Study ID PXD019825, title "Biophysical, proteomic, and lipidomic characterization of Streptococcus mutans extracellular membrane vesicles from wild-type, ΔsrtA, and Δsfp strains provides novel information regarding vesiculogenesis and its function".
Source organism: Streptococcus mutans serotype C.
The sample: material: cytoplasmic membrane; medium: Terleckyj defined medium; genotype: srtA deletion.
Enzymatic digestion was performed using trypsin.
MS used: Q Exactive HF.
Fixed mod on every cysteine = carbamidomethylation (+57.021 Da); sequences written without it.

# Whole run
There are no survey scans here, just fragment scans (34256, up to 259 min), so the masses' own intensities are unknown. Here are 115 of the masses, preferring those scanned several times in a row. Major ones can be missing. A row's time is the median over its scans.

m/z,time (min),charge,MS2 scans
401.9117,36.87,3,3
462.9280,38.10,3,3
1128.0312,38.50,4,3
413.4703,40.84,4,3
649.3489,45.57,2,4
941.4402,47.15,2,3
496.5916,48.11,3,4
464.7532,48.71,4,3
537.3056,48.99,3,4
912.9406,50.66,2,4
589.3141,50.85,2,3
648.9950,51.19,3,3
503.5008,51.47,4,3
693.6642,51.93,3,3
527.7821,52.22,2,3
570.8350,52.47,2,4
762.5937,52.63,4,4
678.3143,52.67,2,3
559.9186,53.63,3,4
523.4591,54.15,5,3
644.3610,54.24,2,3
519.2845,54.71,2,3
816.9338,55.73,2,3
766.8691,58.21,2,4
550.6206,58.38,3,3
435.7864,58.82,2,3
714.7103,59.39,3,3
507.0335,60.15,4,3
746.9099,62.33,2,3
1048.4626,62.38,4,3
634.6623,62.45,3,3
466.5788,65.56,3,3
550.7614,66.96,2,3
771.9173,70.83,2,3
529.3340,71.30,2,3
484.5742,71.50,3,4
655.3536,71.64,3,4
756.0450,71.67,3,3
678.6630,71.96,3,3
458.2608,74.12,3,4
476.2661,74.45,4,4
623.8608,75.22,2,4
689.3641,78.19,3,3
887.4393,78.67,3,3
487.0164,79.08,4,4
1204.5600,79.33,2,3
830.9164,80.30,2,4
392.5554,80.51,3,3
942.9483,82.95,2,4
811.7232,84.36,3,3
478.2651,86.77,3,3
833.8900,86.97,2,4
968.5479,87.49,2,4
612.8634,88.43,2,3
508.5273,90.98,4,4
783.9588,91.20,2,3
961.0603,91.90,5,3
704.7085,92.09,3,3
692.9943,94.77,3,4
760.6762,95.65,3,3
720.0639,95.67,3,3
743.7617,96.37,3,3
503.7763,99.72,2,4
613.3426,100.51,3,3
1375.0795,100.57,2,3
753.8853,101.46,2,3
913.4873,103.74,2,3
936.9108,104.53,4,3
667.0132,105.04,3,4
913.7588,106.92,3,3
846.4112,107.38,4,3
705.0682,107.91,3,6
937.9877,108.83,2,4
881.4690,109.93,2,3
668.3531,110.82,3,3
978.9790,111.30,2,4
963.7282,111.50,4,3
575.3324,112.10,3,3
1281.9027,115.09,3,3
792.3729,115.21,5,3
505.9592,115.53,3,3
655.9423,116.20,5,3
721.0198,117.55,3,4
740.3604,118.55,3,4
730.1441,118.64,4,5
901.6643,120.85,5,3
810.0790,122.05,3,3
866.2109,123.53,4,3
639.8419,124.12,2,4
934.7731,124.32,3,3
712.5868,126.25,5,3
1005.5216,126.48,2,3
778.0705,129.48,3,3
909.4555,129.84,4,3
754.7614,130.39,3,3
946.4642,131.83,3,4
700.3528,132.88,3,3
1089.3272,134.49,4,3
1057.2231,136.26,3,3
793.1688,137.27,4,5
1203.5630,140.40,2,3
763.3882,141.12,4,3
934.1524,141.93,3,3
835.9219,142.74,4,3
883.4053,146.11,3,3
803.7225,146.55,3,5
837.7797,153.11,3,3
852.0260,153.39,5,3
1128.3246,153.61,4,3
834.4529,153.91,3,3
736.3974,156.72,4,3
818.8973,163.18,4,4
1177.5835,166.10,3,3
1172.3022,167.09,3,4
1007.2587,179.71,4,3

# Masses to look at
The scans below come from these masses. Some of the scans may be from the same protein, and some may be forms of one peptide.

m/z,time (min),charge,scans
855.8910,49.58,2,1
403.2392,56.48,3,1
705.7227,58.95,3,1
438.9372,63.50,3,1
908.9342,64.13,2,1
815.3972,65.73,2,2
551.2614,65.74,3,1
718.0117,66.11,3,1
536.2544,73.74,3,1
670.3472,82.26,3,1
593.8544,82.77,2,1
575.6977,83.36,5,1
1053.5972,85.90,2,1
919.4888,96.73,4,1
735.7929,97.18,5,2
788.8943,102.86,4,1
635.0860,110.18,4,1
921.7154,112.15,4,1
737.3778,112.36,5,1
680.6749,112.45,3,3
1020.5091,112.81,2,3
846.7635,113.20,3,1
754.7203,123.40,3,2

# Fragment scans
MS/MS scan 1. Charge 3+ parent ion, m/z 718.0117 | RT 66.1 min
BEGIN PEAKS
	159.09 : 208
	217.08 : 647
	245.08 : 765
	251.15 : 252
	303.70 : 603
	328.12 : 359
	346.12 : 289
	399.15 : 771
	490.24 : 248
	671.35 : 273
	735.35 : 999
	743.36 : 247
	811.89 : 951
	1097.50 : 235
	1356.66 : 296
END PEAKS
Marked peaks: y10 1356.66; y11 2+ +E 743.36; y12 2+ +H 811.89; b2 +DE 245.08; b3 +T 346.12; b3-H2O 328.12; b4-H2O 399.15; a2 217.08; internal-IH 251.15
Candidate peptides: {"DETAIHEIEENREYYLK": "90%"}

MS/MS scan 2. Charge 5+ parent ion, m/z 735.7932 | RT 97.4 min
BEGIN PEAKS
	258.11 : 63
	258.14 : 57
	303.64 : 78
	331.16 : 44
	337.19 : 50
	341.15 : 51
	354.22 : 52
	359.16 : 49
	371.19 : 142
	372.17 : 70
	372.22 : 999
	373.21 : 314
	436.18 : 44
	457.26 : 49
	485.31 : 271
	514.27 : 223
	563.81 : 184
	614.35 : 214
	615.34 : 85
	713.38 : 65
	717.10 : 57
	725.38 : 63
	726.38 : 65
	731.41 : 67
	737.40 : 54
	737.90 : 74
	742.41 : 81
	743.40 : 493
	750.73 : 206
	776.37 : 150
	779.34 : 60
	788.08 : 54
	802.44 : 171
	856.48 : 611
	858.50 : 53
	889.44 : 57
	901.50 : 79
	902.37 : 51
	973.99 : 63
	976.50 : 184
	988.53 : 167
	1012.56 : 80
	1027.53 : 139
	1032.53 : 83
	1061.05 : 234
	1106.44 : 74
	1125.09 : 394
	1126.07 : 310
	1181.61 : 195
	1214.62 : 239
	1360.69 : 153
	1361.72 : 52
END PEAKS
Marked peaks: y3 +PQK 372.22; y5 +EI 614.35; y6 +Q(+0.98) 743.40; y7 +I 856.48; y9 +GV 1012.56; y11 +DS 1214.62; b4 485.31; b10 1027.53; b10 2+ 514.27; b11 2+ +V 563.81; b13 +FS 1360.69; b14 2+ +L 737.40; b19 2+ 1032.53; b20 2+ +G 1061.05; b21 2+ +Q 1125.09; b22 2+ +L 1181.61; b22 3+ 788.08; y2-NH3 258.14; y3-H2O 354.22; y6-H2O 725.38; internal-AAD 258.11; internal-STAA 331.16; internal-IQ(+0.98)E 372.17; b14 2+ M+1 737.90
Candidate peptides: {"IKKDPSTAADVFSLPHDQLGQLVDSGVIQ(+0.98)EIPQK": "85%"}

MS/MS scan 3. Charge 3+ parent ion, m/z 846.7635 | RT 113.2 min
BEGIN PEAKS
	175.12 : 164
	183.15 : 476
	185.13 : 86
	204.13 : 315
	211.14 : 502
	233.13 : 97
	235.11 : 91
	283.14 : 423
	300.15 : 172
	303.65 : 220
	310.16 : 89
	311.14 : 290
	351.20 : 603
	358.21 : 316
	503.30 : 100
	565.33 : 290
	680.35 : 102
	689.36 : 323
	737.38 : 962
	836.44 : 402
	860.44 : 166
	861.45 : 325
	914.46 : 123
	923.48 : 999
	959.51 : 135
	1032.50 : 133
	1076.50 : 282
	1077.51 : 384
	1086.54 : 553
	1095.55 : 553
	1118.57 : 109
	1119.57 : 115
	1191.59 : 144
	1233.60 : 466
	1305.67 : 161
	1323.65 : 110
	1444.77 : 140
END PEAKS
Marked peaks: y2 +GK 204.13; y3 +F 351.20; y5 +TL 565.33; y6 +D 680.35; y7 +G 737.38; y8 +V 836.44; y10 +YS 1086.54; y11 +F 1233.60; b4 503.30; b6 +N(+0.98)A 689.36; b8 +YA 923.48; b10 +TA 1095.55; b12 +PL 1305.67; internal-PL-CO 183.15; internal-PL 211.14; internal-AY 235.11; internal-FY-CO 283.14; internal-FY 311.14; internal-PLF 358.21
Candidate peptides: {"FKQVN(+0.98)AYATAPLFYSVGDTLFGK": "85%", "FKQ(+0.98)VNAYATAPLFYSVGDTLFGK": "5%"}
Localization is not certain.

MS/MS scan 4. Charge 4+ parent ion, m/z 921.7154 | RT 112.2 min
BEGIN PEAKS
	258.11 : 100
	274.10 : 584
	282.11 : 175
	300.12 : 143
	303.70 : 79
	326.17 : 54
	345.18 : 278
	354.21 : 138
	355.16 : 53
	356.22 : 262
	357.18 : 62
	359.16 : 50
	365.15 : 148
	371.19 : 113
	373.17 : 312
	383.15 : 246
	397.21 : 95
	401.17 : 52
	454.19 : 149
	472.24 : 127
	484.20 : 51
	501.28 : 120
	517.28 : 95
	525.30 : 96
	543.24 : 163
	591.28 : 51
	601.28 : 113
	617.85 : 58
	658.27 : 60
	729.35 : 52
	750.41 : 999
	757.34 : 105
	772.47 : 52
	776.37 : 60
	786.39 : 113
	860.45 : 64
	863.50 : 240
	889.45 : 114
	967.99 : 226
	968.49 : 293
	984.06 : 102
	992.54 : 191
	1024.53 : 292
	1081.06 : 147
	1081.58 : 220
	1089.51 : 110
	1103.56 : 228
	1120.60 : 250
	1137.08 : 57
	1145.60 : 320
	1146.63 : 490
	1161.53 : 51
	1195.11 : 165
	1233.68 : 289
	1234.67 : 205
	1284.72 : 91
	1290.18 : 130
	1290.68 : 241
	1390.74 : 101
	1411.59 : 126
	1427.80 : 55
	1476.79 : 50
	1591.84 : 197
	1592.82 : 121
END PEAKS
Marked peaks: y3 +YSK 397.21; y4 +K 525.30; y6 +PQ 750.41; y7 +I 863.50; y8 +E 992.54; y9 +Q 1120.60; y10 +I 1233.68; y13 +SGV 1476.79; y14 +D 1591.84; y23 2+ 1290.18; y23 3+ 860.45; b3 +DPS 300.12; b4 +T 401.17; b6 +AA 543.24; b7 +D 658.27; b8 +V 757.34; b3-H2O 282.11; b4-H2O 383.15; b5-H2O 454.19; a4 373.17; internal-AAD 258.11; internal-PQK 354.21; internal-DQL 357.18; internal-IQE 371.19; internal-PQKY 517.28; internal-PHDQL 591.28; y23 2+ M+1 1290.68
Candidate peptides: {"DPSTAADVFSLPHDQLGQLVDSGVIQEIPQKYSK with an M+1 precursor": "30%", "DPSTAADVFSLPHDQLGQ(+0.98)LVDSGVIQEIPQKYSK": "25%", "DPSTAADVFSLPHDQ(+0.98)LGQLVDSGVIQEIPQKYSK": "25%"}

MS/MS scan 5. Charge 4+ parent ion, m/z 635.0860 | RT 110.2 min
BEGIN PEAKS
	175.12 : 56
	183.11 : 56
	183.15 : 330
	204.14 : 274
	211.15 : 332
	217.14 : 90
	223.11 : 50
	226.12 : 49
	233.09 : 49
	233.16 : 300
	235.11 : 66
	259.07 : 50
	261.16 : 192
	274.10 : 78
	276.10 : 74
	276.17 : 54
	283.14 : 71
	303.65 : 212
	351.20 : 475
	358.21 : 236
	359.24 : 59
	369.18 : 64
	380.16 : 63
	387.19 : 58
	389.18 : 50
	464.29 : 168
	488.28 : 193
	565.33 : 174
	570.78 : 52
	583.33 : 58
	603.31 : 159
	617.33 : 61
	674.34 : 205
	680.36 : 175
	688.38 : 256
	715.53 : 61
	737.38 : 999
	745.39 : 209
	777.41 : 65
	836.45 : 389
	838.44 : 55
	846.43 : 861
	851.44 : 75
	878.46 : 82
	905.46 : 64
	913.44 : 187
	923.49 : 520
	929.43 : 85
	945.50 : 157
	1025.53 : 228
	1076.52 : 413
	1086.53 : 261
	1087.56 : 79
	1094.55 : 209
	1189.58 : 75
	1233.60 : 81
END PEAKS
Compared with scan 3, the neutral mass is about 0.95 Da lighter. Recurring here: that scan's y2, y3, y5, y6, y7, y8 and y10.
Marked peaks: y2 +GK 204.14; y3 +F 351.20; y4 +L 464.29; y5 +T 565.33; y6 +D 680.36; y7 +G 737.38; y8 +V 836.45; y9 +S 923.49; y10 +Y 1086.53; b2 +FK 276.17; b6 688.38; b7 +Y 851.44; b10 +ATA 1094.55; b8-NH3 905.46; internal-PL-CO 183.15; internal-PL 211.15; internal-LF-CO 233.16; internal-AY 235.11; internal-LF 261.16; internal-GDT 274.10; internal-PLF 358.21; internal-GDTL 387.19
Candidate peptides: {"FKQVNAYATAPLFYSVGDTLFGK": "90%"}

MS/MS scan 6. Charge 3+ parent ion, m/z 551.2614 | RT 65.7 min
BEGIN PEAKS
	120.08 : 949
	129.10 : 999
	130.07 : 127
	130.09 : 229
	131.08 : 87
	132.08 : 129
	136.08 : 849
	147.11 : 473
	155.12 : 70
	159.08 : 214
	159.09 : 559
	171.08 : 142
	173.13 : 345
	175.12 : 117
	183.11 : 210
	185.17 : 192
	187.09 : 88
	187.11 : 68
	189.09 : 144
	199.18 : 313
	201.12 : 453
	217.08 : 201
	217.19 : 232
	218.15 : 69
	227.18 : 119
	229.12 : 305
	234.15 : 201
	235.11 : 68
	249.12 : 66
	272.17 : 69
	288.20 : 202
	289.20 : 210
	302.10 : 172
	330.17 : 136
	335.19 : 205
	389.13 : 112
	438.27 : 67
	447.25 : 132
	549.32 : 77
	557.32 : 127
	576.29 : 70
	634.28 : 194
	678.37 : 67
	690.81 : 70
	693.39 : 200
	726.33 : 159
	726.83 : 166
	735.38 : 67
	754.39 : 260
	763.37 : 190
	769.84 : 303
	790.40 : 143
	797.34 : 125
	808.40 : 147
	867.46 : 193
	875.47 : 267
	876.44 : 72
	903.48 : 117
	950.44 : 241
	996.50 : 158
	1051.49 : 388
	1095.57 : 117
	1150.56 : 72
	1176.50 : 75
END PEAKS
Marked peaks: y1 +K 147.11; y2 +S 234.15; y3 +T 335.19; y5 +TI 549.32; y8 +SYE(+21.98) 950.44; y9 +T 1051.49; y10 +V 1150.56; y12 2+ +DD 690.81; y13 2+ +A 726.33; y14 2+ +S 769.84; b2 +LS 201.12; y1-H2O 129.10; y1-NH3 130.09; y3-H2O 2+ 159.09; b2-H2O 183.11; a2 173.13; internal-ADD 302.10; internal-SADD 389.13; Imm-Y 136.08; y13 2+ M+1 726.83
Candidate peptides: {"LSADDVTSYETITSK + a sodium ion in place of a proton (+21.982 Da) (site open)": "90%"}

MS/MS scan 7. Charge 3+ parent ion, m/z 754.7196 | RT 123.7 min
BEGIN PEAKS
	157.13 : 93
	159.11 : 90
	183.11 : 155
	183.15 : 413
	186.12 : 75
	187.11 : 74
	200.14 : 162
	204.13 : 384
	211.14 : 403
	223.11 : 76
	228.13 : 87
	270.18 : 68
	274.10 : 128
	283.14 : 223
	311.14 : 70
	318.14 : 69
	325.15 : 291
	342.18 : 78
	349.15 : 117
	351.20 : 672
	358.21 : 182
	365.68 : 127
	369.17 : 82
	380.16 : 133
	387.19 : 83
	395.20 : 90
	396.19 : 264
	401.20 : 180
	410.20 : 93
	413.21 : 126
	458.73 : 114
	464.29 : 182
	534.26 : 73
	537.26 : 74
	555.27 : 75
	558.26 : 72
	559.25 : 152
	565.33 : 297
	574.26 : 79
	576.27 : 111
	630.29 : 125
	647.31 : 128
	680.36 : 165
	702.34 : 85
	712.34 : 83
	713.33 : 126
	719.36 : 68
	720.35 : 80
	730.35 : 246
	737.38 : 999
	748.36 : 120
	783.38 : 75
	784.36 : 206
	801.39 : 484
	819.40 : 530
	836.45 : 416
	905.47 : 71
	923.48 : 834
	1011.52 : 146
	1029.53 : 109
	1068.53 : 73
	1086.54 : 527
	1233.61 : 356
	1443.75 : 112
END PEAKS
Relative to scan 5, the neutral mass is about 275.18 Da lighter. The peaks in common include scan 5's y3, y4, y5, y6, y7, y8, y9 and y10. Shifted by that mass: that scan's b7 to 576.27 (b5 here).
Marked peaks: y2 +GK 204.13; y3 +F 351.20; y4 +L 464.29; y5 +T 565.33; y6 +D 680.36; y7 +G 737.38; y8 +V 836.45; y9 +S 923.48; y10 +Y 1086.54; y11 +F 1233.61; y13 +PL 1443.75; b2 +QV 228.13; b3 +N 342.18; b4 +A 413.21; b5 +Y 576.27; b6 +A 647.31; b7 +T 748.36; b8 +A 819.40; b10 +PL 1029.53; y2-H2O 186.12; y2-NH3 187.11; y7-H2O 719.36; y7-NH3 720.35; y9-H2O 905.47; y10-H2O 1068.53; b3-NH3 325.15; b4-H2O 395.20; b4-NH3 396.19; b5-H2O 558.26; b5-NH3 559.25; b6-NH3 630.29; b7-H2O 730.35; b8-H2O 801.39; b10-H2O 1011.52; a2 200.14; internal-PL-CO 183.15; internal-PL 211.14; internal-GDT 274.10; internal-FY-CO 283.14; internal-FY 311.14; internal-NAY 349.15; internal-PLF 358.21; internal-GDTL 387.19
Candidate peptides: {"QVNAYATAPLFYSVGDTLFGK": "99%"}

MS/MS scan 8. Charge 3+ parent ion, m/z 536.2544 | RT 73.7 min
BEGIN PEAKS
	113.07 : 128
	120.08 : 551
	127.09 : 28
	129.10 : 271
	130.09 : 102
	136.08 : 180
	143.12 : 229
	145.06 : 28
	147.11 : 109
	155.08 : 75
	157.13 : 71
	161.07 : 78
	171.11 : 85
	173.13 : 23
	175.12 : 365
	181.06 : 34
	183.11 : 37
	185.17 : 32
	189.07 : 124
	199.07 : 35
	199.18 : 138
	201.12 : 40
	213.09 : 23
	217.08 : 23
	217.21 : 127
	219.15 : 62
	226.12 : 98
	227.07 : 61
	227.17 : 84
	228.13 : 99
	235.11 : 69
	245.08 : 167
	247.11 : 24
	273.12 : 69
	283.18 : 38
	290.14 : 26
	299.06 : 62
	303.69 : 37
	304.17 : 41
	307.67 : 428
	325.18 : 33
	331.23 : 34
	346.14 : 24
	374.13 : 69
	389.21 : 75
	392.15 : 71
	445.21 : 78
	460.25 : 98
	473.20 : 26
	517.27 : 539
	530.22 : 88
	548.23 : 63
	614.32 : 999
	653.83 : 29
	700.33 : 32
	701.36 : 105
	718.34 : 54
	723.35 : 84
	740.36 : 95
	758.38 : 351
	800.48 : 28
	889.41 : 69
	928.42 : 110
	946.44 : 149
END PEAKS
Marked peaks: y1 +R 175.12; y2 +D 290.14; y3 +V 389.21; y4 +A 460.25; y5 +G 517.27; y6 +P 614.32; y6 2+ 307.67; y7 +S 701.36; y8 +G 758.38; y9 +M 889.41; y9 2+ 445.21; y10 +G 946.44; b2 +ED 245.08; b3 +F 392.15; b5 +VG 548.23; b7 +IG 718.34; y2-NH3 273.12; y8-H2O 740.36; y10-H2O 928.42; b2-H2O 227.07; b3-H2O 374.13; b4-H2O 473.20; b5-H2O 530.22; b7-H2O 700.33; a2 217.08; internal-PG-CO 127.09; internal-GI-CO 143.12; internal-GS 145.06; internal-PG 155.08; internal-GM-CO 161.07; internal-GI 171.11; internal-GM 189.07; internal-PGA 226.12; internal-GIG 228.13; internal-FVG 304.17; internal-PGAV 325.18; Imm-F 120.08
Candidate peptides: {"EDFVGIGMGSPGAVDR": "99%"}

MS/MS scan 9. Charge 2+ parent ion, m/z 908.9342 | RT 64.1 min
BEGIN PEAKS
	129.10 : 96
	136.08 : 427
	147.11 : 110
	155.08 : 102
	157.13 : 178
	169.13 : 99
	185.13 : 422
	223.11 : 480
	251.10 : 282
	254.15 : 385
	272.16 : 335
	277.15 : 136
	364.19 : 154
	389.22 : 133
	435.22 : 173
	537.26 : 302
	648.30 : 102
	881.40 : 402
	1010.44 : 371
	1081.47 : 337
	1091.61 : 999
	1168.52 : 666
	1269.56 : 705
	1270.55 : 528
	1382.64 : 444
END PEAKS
Marked peaks: y1 +K 147.11; y4 +N(+0.98)QF 537.26; y7 +SQE 881.40; y8 +E 1010.44; y9 +A 1081.47; y10 +S 1168.52; y11 +T 1269.56; y12 +L 1382.64; b2 +LA 185.13; b3 +S 272.16; b4 +Y 435.22; y1-H2O 129.10; y2-NH3 277.15; y5-H2O 648.30; b3-H2O 254.15; a2 157.13; internal-SY-CO 223.11; internal-SY 251.10; internal-SYL 364.19; Imm-Y 136.08
Candidate peptides: {"LASYLTSAESQEN(+0.98)QFK": "65%", "LASYLTSAESQENQ(+0.98)FK": "30%"}
Localization is not certain.

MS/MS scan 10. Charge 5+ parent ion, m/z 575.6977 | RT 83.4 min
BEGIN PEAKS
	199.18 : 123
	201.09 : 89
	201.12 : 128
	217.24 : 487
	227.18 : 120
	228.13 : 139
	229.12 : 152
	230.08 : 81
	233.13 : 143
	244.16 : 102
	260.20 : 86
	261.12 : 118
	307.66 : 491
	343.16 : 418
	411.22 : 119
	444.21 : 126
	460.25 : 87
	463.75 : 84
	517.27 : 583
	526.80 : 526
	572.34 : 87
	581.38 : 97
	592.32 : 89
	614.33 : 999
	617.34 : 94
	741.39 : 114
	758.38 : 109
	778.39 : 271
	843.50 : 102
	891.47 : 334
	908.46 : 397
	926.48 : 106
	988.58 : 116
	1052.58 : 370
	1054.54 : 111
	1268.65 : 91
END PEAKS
Relative to scan 8, the neutral mass is about 1267.71 Da heavier. Shared peaks include scan 8's y4, y5, y6, y6 2+ and y8.
Marked peaks: y4 460.25; y5 +G 517.27; y6 +P 614.33; y6 2+ 307.66; y8 +GS 758.38; b7 926.48; b7 2+ 463.75; b15 2+ 908.46; internal-GIG 228.13; internal-GAVD 343.16
Candidate peptides: {"HRLELYNLTKEDFVGIGMGSPGAVDR": "60%"}

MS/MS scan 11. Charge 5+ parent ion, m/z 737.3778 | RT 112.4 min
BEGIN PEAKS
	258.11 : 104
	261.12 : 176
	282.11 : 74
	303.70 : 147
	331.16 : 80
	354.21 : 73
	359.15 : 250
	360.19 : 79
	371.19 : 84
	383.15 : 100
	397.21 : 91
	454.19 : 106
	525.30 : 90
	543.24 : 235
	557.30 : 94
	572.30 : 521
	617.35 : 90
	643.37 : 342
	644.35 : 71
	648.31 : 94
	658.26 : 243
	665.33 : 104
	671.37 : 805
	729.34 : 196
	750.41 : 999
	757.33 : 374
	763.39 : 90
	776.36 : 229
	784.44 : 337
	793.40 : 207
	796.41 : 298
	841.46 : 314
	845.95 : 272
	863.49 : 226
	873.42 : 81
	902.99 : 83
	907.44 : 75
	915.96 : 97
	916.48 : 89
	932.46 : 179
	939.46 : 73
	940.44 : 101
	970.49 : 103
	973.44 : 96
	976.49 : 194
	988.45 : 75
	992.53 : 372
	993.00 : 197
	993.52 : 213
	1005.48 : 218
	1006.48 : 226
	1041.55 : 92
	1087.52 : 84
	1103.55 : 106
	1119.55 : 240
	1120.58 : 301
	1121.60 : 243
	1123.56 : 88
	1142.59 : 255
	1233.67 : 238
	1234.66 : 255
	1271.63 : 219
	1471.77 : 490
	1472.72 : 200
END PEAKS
Marked peaks: y3 +YSK 397.21; y4 +K 525.30; y6 +PQ 750.41; y7 +I 863.49; y8 +E 992.53; y9 +Q 1120.58; y10 +I 1233.67; y10 2+ 617.35; y14 2+ 796.41; y15 2+ +V 845.95; b6 543.24; b7 +D 658.26; b8 +V 757.33; b18 2+ 940.44; y9-NH3 1103.55; b3-H2O 282.11; b4-H2O 383.15; b5-H2O 454.19; b10-H2O 973.44; b19-NH3 2+ 988.45; a8 729.34; internal-AAD 258.11; internal-TAAD 359.15; internal-IQE 371.19; internal-PHDQLG 648.31; y10 M+1 1234.66
Candidate peptides: {"DPSTAADVFSLPHDQLGQLVDSGVIQEIPQKYSK": "90%"}
Another precursor seems to contribute: RLGMNVLGYDPYVSIETAWNISSHVK [z=4] - y5 557.30; b6 671.37; b7 784.44; b8 841.46; b10 1119.55; y10 1142.59; y11 1271.63

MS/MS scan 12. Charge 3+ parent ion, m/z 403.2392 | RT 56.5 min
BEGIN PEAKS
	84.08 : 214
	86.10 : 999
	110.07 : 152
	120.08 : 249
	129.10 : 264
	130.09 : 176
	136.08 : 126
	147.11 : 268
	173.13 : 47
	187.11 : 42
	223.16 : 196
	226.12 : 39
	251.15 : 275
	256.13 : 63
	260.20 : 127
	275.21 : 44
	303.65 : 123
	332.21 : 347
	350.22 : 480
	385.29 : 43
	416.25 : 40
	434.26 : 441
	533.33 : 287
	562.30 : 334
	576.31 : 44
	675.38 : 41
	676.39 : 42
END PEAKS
Marked peaks: y1 +K 147.11; y2 +I 260.20; y4 +SS 434.26; y5 +V 533.33; b2 +HI 251.15; b3 +V 350.22; b5 +PD 562.30; b6 +I 675.38; y1-H2O 129.10; y1-NH3 130.09; y4-H2O 416.25; b3-H2O 332.21; a2 223.16; internal-VS 187.11; Imm-K-NH3 84.08; Imm-L/I 86.10; Imm-H 110.07
Candidate peptides: {"HIVPDIVSSIK": "99%"}

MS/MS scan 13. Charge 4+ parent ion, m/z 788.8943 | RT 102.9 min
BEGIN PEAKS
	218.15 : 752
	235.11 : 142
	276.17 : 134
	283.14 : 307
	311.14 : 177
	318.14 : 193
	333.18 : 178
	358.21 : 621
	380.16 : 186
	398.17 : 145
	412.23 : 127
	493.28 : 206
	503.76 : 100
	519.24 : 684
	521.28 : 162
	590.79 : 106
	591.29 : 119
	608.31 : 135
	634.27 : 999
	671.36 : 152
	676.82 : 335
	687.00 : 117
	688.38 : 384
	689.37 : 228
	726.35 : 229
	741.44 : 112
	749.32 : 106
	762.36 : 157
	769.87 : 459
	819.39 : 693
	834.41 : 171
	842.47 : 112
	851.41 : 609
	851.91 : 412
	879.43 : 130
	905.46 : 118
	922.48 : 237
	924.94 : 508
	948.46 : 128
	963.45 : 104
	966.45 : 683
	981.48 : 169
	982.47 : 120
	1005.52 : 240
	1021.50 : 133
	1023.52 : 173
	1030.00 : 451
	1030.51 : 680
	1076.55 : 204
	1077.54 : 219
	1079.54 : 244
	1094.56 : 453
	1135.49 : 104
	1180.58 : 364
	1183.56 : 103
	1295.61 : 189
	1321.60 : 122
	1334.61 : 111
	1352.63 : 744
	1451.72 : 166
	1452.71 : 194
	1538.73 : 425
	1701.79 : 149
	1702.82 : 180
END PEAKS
Compared with scan 5, this peptide measures about 615.23 Da heavier. The peaks in common include scan 5's b2, b6 and b10. Shifted by that mass: scan 5's y2 to 819.39 (y8 here), y3 to 966.45 (y9 here), y4 to 1079.54 (y10 here), y5 to 1180.58 (y11 here), y6 to 1295.61 (y12 here).
Marked peaks: y2 +AK 218.15; y3 +D 333.18; y5 +GE 519.24; y6 +N(+0.98) 634.27; y7 +K 762.36; y8 +G 819.39; y9 +F 966.45; y10 +L 1079.54; y11 +T 1180.58; y11 2+ 590.79; y12 +D 1295.61; y13 +G 1352.63; y13 2+ 676.82; y14 2+ +V 726.35; y15 +S 1538.73; y15 2+ 769.87; y16 +Y 1701.79; y17 2+ +F 924.94; y18 2+ +L 981.48; y19 2+ +P 1030.00; y19 3+ 687.00; b2 +FK 276.17; b6 688.38; b8 +YA 922.48; b9 +T 1023.52; b10 +A 1094.56; y13-H2O 1334.61; b6-NH3 671.36; b7-NH3 834.41; b8-NH3 905.46; b9-H2O 1005.52; b10-H2O 1076.55; b10-NH3 1077.54; internal-AY 235.11; internal-FY-CO 283.14; internal-FY 311.14; internal-PLF 358.21; internal-FYS-H2O 380.16; internal-FYS 398.17; internal-PLFY 521.28; internal-PLFYS 608.31; y19 2+ M+1 1030.51
Candidate peptides: {"FKQVNAYATAPLFYSVGDTLFGKN(+0.98)GEDAK": "99%"}

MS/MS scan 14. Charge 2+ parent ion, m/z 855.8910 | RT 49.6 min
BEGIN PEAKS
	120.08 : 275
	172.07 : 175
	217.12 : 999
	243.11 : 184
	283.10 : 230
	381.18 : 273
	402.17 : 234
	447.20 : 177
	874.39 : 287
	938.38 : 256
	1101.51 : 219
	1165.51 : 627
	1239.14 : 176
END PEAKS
Marked peaks: y3 +M(+15.99)SK 381.18; y8 938.38; y10 +NL 1165.51; b2 +GN 172.07; b3 +A 243.11; b5 +GF 447.20; y2-NH3 217.12; y8-CH4SO 874.39; y10-CH4SO 1101.51; b4-NH3 283.10; Imm-F 120.08
Candidate peptides: {"GNAGFVNLDDNNVM(+15.99)SK": "90%"}

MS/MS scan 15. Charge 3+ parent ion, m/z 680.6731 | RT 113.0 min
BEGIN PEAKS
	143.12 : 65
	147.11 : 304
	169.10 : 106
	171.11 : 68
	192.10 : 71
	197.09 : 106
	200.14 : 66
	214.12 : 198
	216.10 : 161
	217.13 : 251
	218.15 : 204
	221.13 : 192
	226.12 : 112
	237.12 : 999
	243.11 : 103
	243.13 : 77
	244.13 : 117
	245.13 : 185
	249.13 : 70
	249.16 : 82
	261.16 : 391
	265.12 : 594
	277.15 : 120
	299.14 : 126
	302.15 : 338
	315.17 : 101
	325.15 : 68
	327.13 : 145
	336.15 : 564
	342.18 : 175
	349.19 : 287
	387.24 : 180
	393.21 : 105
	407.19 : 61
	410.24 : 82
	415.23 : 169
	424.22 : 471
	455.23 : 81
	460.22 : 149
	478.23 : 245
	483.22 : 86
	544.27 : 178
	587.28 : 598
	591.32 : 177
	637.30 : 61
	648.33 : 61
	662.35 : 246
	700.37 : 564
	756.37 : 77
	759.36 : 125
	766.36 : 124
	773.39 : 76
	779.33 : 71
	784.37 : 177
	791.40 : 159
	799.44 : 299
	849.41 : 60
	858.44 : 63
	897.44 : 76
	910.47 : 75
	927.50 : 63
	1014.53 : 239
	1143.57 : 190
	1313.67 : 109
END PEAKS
Marked peaks: y1 +K 147.11; y2 +N 261.16; y3 +Y 424.22; y4 +Y 587.28; y5 +L 700.37; y6 +V 799.44; y7 +Q 927.50; y8 +S 1014.53; y9 +E 1143.57; y11 +GI 1313.67; b2 +TY 265.12; b3 +A 336.15; b4 +F 483.22; b7 +PFG 784.37; b8 +I 897.44; y2-NH3 244.13; y3-NH3 407.19; y5-NH3 2+ 342.18; y7-NH3 910.47; y11-H2O 2+ 648.33; b7-H2O 766.36; a2 237.12; a4 455.23; a7 756.37; internal-GI-CO 143.12; internal-GI 171.11; internal-SQ 216.10; internal-FP-CO 217.13; internal-IE 243.13; internal-FP 245.13; internal-LY-CO 249.16; internal-LY 277.15; internal-PFG 302.15; internal-SQV 315.17; internal-PFGI 415.23; internal-PFGIE 544.27
Candidate peptides: {"TYAFPFGIESQVLYYNK": "99%"}

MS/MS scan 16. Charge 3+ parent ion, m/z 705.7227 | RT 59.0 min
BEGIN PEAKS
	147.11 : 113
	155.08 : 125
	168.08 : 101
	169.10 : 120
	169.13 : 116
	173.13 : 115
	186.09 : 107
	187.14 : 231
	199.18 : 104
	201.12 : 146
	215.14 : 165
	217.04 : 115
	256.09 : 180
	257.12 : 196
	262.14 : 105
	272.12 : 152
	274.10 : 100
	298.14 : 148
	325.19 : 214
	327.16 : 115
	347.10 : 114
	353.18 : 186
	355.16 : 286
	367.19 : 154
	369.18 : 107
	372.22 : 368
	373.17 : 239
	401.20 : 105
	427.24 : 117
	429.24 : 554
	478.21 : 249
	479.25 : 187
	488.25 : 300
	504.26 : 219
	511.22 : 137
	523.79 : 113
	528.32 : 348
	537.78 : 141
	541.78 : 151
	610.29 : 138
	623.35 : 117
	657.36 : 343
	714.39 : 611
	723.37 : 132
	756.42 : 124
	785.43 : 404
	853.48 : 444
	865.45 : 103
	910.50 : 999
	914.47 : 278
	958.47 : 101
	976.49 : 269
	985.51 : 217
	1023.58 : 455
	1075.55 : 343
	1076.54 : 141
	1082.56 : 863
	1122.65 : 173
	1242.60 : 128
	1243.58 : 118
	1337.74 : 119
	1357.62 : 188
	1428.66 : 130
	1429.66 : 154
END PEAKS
Marked peaks: y1 +K 147.11; y4 +PGA 372.22; y5 +G 429.24; y6 +V 528.32; y7 +E 657.36; y8 +V 756.42; y9 +P 853.48; y10 +G 910.50; y11 +I 1023.58; y12 +V 1122.65; y14 +SQ 1337.74; b2 +QG 186.09; b3 +A 257.12; b9 865.45; y2-NH3 201.12; b2-H2O 168.08; b4-NH3 353.18; b7-H2O 623.35; b10-NH3 976.49; b10-H2O 2+ 488.25; b11-NH3 1075.55; b11-H2O 2+ 537.78; b16-H2O 2+ 785.43; internal-GP 155.08
Candidate peptides: {"QGALISAHSQVIGPVEVGPGAK": "99%"}
Another precursor seems to contribute: VGDTVTLADCPAEAPLHGYK [z=3] - b3 272.12; y3 367.19; b4 373.17; y4 504.26; y6 714.39; y8 914.47; y9 985.51; y10 1082.56; y11 1242.60; y12 1357.62; y13 1428.66

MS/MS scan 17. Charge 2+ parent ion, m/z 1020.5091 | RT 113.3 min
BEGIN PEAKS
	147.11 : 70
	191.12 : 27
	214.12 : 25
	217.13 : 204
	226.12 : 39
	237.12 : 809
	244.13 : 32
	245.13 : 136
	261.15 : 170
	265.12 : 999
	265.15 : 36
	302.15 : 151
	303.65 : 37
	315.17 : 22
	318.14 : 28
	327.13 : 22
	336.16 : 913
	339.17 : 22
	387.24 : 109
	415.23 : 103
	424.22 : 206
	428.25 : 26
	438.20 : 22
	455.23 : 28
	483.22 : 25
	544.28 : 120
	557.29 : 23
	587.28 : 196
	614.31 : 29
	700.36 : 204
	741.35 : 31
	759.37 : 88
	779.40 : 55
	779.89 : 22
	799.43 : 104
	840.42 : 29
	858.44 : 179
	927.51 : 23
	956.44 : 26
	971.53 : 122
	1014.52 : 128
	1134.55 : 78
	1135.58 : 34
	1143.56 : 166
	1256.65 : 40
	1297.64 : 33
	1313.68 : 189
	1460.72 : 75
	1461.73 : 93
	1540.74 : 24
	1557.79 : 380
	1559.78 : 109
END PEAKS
Same neutral mass as scan 15, at another charge and at about the same time. The peaks in common include scan 15's y3, y4, y5, y6, y7, y8, y9 and y11.
Marked peaks: y1 +K 147.11; y2 +N 261.15; y3 +Y 424.22; y4 +Y 587.28; y5 +L 700.36; y6 +V 799.43; y7 +Q 927.51; y8 +S 1014.52; y9 +E 1143.56; y10 +I 1256.65; y11 +G 1313.68; y12 +F 1460.72; y13 +P 1557.79; y13 2+ 779.40; b2 +TY 265.12; b3 +A 336.16; b4 +F 483.22; y2-NH3 244.13; y13-NH3 1540.74; b3-H2O 318.14; a2 237.12; a4 455.23; internal-FP-CO 217.13; internal-FP 245.13; internal-PFG 302.15; internal-YY 327.13; internal-PFGI 415.23; internal-SQVL 428.25; internal-PFGIE 544.28; y12 M+1 1461.73
Candidate peptides: {"TYAFPFGIESQVLYYNK": "99%"}

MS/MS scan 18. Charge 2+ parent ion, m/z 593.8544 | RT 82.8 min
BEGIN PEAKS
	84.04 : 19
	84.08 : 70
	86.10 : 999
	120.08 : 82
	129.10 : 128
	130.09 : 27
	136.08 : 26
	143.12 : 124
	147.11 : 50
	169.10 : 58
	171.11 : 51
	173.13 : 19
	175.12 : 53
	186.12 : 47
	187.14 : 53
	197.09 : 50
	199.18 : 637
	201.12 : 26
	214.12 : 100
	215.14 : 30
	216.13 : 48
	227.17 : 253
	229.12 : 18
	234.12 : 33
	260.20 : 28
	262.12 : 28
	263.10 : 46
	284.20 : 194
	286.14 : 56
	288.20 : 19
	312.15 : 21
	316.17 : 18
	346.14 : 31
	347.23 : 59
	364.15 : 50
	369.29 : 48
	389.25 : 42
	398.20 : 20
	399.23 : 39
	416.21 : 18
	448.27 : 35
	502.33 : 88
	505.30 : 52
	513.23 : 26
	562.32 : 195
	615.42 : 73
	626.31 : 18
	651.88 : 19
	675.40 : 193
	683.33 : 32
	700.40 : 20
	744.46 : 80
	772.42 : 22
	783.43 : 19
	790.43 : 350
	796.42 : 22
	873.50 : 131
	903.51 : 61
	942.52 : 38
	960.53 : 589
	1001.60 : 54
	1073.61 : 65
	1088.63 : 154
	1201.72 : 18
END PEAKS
Marked peaks: y1 +K 147.11; y2 +I 260.20; y3 +S 347.23; y4 +T 448.27; y5 +G 505.30; y6 +G 562.32; y7 +L 675.40; y8 +D 790.43; y9 +I 903.51; y10 +G 960.53; y11 +L 1073.61; b2 +LL 227.17; b3 +G 284.20; y1-H2O 129.10; y1-NH3 130.09; y8-H2O 772.42; y10-H2O 942.52; a2 199.18; internal-LG-CO 143.12; internal-LG 171.11; internal-SI-CO 173.13; internal-SI 201.12; internal-ID 229.12; internal-GID 286.14; internal-LGID 399.23; Imm-K-NH3 84.08; Imm-L/I 86.10
Candidate peptides: {"LLGIDLGGTSIK": "99%"}

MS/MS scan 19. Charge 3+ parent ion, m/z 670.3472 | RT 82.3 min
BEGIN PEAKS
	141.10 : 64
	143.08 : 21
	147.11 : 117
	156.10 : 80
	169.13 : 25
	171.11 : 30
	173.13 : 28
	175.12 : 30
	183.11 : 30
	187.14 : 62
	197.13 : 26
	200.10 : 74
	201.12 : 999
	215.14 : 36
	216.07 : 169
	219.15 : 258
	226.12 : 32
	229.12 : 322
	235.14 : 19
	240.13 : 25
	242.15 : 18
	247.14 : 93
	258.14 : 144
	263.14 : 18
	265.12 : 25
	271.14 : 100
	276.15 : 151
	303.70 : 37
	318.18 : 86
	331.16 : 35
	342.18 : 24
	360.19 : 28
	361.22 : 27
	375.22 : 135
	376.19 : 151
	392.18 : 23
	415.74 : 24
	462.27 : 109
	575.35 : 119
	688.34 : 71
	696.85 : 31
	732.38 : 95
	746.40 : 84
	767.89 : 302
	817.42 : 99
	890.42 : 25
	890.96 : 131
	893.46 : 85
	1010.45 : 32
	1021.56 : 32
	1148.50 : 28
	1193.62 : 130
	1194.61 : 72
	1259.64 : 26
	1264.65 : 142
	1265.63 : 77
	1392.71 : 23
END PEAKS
Marked peaks: y1 +K 147.11; y2 +E 276.15; y3 +V 375.22; y7 746.40; y8 +F 893.46; y9 +K 1021.56; y11 +GD 1193.62; y12 +A 1264.65; y13 +Q 1392.71; y13 2+ 696.85; y14 2+ +A 732.38; y15 2+ +A 767.89; y16 2+ +V 817.42; y17 2+ +F 890.96; b2 +DI 229.12; b3 +F 376.19; y2-H2O 258.14; y13-NH3 2+ 688.34; a2 201.12; internal-AA 143.08; internal-VA 171.11; internal-AQ 200.10; internal-FV-CO 219.15; internal-VAA 242.15; internal-FV 247.14; internal-AAQ 271.14; internal-FVA 318.18; internal-AAQA 342.18
Candidate peptides: {"DIFVAAQAGDKFANSVVEK": "99%"}

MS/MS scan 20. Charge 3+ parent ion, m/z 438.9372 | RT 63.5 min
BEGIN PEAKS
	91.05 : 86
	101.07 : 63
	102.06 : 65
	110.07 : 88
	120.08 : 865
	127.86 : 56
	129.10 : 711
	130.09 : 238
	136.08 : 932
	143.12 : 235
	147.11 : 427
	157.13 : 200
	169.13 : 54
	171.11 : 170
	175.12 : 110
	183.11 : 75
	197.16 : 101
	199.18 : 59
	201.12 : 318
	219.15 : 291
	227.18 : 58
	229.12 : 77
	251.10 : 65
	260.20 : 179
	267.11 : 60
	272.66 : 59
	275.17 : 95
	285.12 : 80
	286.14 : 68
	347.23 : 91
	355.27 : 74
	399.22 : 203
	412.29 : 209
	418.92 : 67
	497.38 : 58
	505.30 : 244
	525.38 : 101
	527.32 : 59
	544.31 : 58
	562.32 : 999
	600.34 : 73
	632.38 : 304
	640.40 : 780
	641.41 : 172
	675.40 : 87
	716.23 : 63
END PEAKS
Compared with scan 18, this peptide measures about 128.10 Da heavier. The peaks in common include scan 18's y1, y2, y3, y5, y6 and y7. Shifted by that mass: that scan's b2 to 355.27 (b3 here), b3 to 412.29 (b4 here).
Marked peaks: y1 +K 147.11; y2 +I 260.20; y3 +S 347.23; y5 +GT 505.30; y6 +G 562.32; y7 +L 675.40; b3 +KLL 355.27; b4 +G 412.29; b5 +I 525.38; b6 +D 640.40; y1-H2O 129.10; y1-NH3 130.09; y6-H2O 544.31; y6-H2O 2+ 272.66; b3-H2O 2+ 169.13; a5 497.38; internal-GID 286.14; internal-LGID 399.22
Candidate peptides: {"KLLGIDLGGTSIK": "99%"}

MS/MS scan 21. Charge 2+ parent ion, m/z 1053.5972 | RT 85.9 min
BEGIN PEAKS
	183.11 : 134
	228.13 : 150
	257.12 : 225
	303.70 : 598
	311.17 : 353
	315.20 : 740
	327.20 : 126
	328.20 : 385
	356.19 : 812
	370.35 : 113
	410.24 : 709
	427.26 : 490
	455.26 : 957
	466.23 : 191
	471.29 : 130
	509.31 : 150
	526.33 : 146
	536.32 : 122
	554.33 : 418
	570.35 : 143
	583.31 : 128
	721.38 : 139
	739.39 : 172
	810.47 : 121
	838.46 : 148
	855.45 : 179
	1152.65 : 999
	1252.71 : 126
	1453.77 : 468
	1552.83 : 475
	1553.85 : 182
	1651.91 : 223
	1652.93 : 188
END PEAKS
Marked peaks: y3 +PAK 315.20; y5 +GV 471.29; y6 +V 570.35; y12 1152.65; y15 +SDV 1453.77; y16 +V 1552.83; y17 +V 1651.91; b3 +VGA 228.13; b5 +GA 356.19; b6 +V 455.26; b7 +V 554.33; b10 +VSD 855.45; b7-H2O 536.32; a5 328.20; a6 427.26; a7 526.33; internal-GAGA 257.12; internal-GAVV 327.20; internal-PADVTV 583.31
Candidate peptides: {"VGAGAVVVSDVPADVTVVGVPAK": "90%"}

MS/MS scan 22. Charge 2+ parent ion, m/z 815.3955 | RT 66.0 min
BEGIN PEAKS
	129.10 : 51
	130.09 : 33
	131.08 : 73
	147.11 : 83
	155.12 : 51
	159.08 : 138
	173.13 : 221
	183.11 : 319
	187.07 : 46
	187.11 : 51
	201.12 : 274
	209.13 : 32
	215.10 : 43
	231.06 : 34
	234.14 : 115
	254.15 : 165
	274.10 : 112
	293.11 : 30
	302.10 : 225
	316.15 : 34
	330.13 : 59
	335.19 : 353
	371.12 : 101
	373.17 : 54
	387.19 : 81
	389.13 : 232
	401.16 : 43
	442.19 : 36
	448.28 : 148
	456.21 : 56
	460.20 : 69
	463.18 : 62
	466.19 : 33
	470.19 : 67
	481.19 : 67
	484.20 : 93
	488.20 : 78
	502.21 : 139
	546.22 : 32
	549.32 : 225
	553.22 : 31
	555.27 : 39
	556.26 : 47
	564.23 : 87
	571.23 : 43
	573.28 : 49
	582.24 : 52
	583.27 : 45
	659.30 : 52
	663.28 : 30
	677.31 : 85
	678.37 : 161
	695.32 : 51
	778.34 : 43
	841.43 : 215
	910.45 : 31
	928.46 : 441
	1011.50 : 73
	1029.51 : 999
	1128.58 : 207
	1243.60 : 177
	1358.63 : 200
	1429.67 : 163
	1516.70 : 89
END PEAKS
Against scan 6, this peptide measures about 21.99 Da lighter. Shared peaks include that scan's b2, y1, y2, y3 and y5. Shifted by that mass: scan 6's y8 to 928.46, y9 to 1029.51, y10 to 1128.58.
Marked peaks: y1 +K 147.11; y2 +S 234.14; y3 +T 335.19; y4 +I 448.28; y5 +T 549.32; y6 +E 678.37; y7 +Y 841.43; y8 +S 928.46; y9 +T 1029.51; y10 +V 1128.58; y11 +D 1243.60; y12 +D 1358.63; y13 +A 1429.67; y14 +S 1516.70; b2 +LS 201.12; b4 +AD 387.19; b5 +D 502.21; y1-H2O 129.10; y1-NH3 130.09; y8-H2O 910.45; y9-H2O 1011.50; b2-H2O 183.11; b3-H2O 254.15; b5-H2O 484.20; b6-H2O 583.27; a2 173.13; internal-SA-CO 131.08; internal-SA 159.08; internal-AD 187.07; internal-DV-CO 187.11; internal-DV 215.10; internal-DD 231.06; internal-SAD 274.10; internal-YE 293.11; internal-ADD 302.10; internal-DVT 316.15; internal-DDV 330.13; internal-SADD 389.13; internal-ADDV 401.16; internal-TSYE 481.19
Candidate peptides: {"LSADDVTSYETITSK": "99%"}

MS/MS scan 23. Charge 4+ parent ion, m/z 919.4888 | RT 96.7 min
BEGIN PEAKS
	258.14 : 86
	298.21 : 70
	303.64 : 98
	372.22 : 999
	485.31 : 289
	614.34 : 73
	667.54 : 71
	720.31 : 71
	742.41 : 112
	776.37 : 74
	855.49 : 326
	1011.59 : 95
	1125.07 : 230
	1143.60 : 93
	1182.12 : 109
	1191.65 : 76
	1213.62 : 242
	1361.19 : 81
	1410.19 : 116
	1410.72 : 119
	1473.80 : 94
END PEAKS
Marked peaks: y3 +PQK 372.22; y5 +EI 614.34; y6 +Q 742.41; y7 +I 855.49; y9 +GV 1011.59; y11 +DS 1213.62; b4 485.31; b14 1473.80; b21 2+ 1125.07; y2-NH3 258.14
Candidate peptides: {"IKKDPSTAADVFSLPHDQLGQLVDSGVIQEIPQK with an M+1 precursor": "70%", "IKKDPSTAADVFSLPHDQ(+0.98)LGQLVDSGVIQEIPQK": "10%", "IKKDPSTAADVFSLPHDQLGQ(+0.98)LVDSGVIQEIPQK": "10%"}

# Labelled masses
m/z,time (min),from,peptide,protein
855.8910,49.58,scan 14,GNAGFVNLDDNNVM(+15.99)SK,malX
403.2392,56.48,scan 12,HIVPDIVSSIK,glk
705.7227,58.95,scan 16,QGALISAHSQVIGPVEVGPGAK,cysE
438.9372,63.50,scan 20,KLLGIDLGGTSIK,glk
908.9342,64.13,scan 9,LASYLTSAESQEN(+0.98)QFK (site uncertain),malX
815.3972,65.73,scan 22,LSADDVTSYETITSK,malX
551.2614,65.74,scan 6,LSADDVTSYETITSK with a sodium ion in place of a proton (+21.982 Da) (unlocalised),malX
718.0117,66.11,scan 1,DETAIHEIEENREYYLK,cysE
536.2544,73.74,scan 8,EDFVGIGMGSPGAVDR,glk
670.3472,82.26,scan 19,DIFVAAQAGDKFANSVVEK,glk
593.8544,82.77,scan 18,LLGIDLGGTSIK,glk
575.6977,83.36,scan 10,HRLELYNLTKEDFVGIGMGSPGAVDR (uncertain),"glk, if the peptide is right"
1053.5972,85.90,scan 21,VGAGAVVVSDVPADVTVVGVPAK,cysE
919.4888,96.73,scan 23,IKKDPSTAADVFSLPHDQLGQLVDSGVIQEIPQK with an M+1 precursor (modification uncertain),malX
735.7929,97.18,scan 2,IKKDPSTAADVFSLPHDQLGQLVDSGVIQ(+0.98)EIPQK,malX
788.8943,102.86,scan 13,FKQVNAYATAPLFYSVGDTLFGKN(+0.98)GEDAK,malX
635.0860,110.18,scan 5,FKQVNAYATAPLFYSVGDTLFGK,malX
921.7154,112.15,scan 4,DPSTAADVFSLPHDQLGQLVDSGVIQEIPQKYSK with an M+1 precursor (only a guess),"malX, if the peptide is right"
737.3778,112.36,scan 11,DPSTAADVFSLPHDQLGQLVDSGVIQEIPQKYSK,malX
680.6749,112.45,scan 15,TYAFPFGIESQVLYYNK,malX
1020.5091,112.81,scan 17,TYAFPFGIESQVLYYNK,malX
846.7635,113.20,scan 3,FKQVN(+0.98)AYATAPLFYSVGDTLFGK (site uncertain),malX
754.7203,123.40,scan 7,QVNAYATAPLFYSVGDTLFGK,malX

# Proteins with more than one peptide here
- Scans 1, 16 and 21: 3 peptides of Serine acetyltransferase (cysE, A0AAX1K2D5). These scans cover residues 121-165 and 174-190 of its 205 residues.
- Scans 2, 3, 5, 6, 7, 9, 11, 13, 14, 15, 17, 22 and 23: 9 peptides of Maltose/maltodextrin ABC transporter, sugar-binding protein MalX (malX, Q8DT28). These scans cover residues 80-116, 136-152, 155-169, 176-204, 225-240 and 314-329 of its 415 residues. Scan 4 may belong here too.
- Scans 8, 12, 18, 19 and 20: 5 peptides of Glucokinase (glk, Q8DVE8). These scans cover residues 4-16, 42-52, 63-78 and 225-243 of its 323 residues. Scan 10 may belong here too.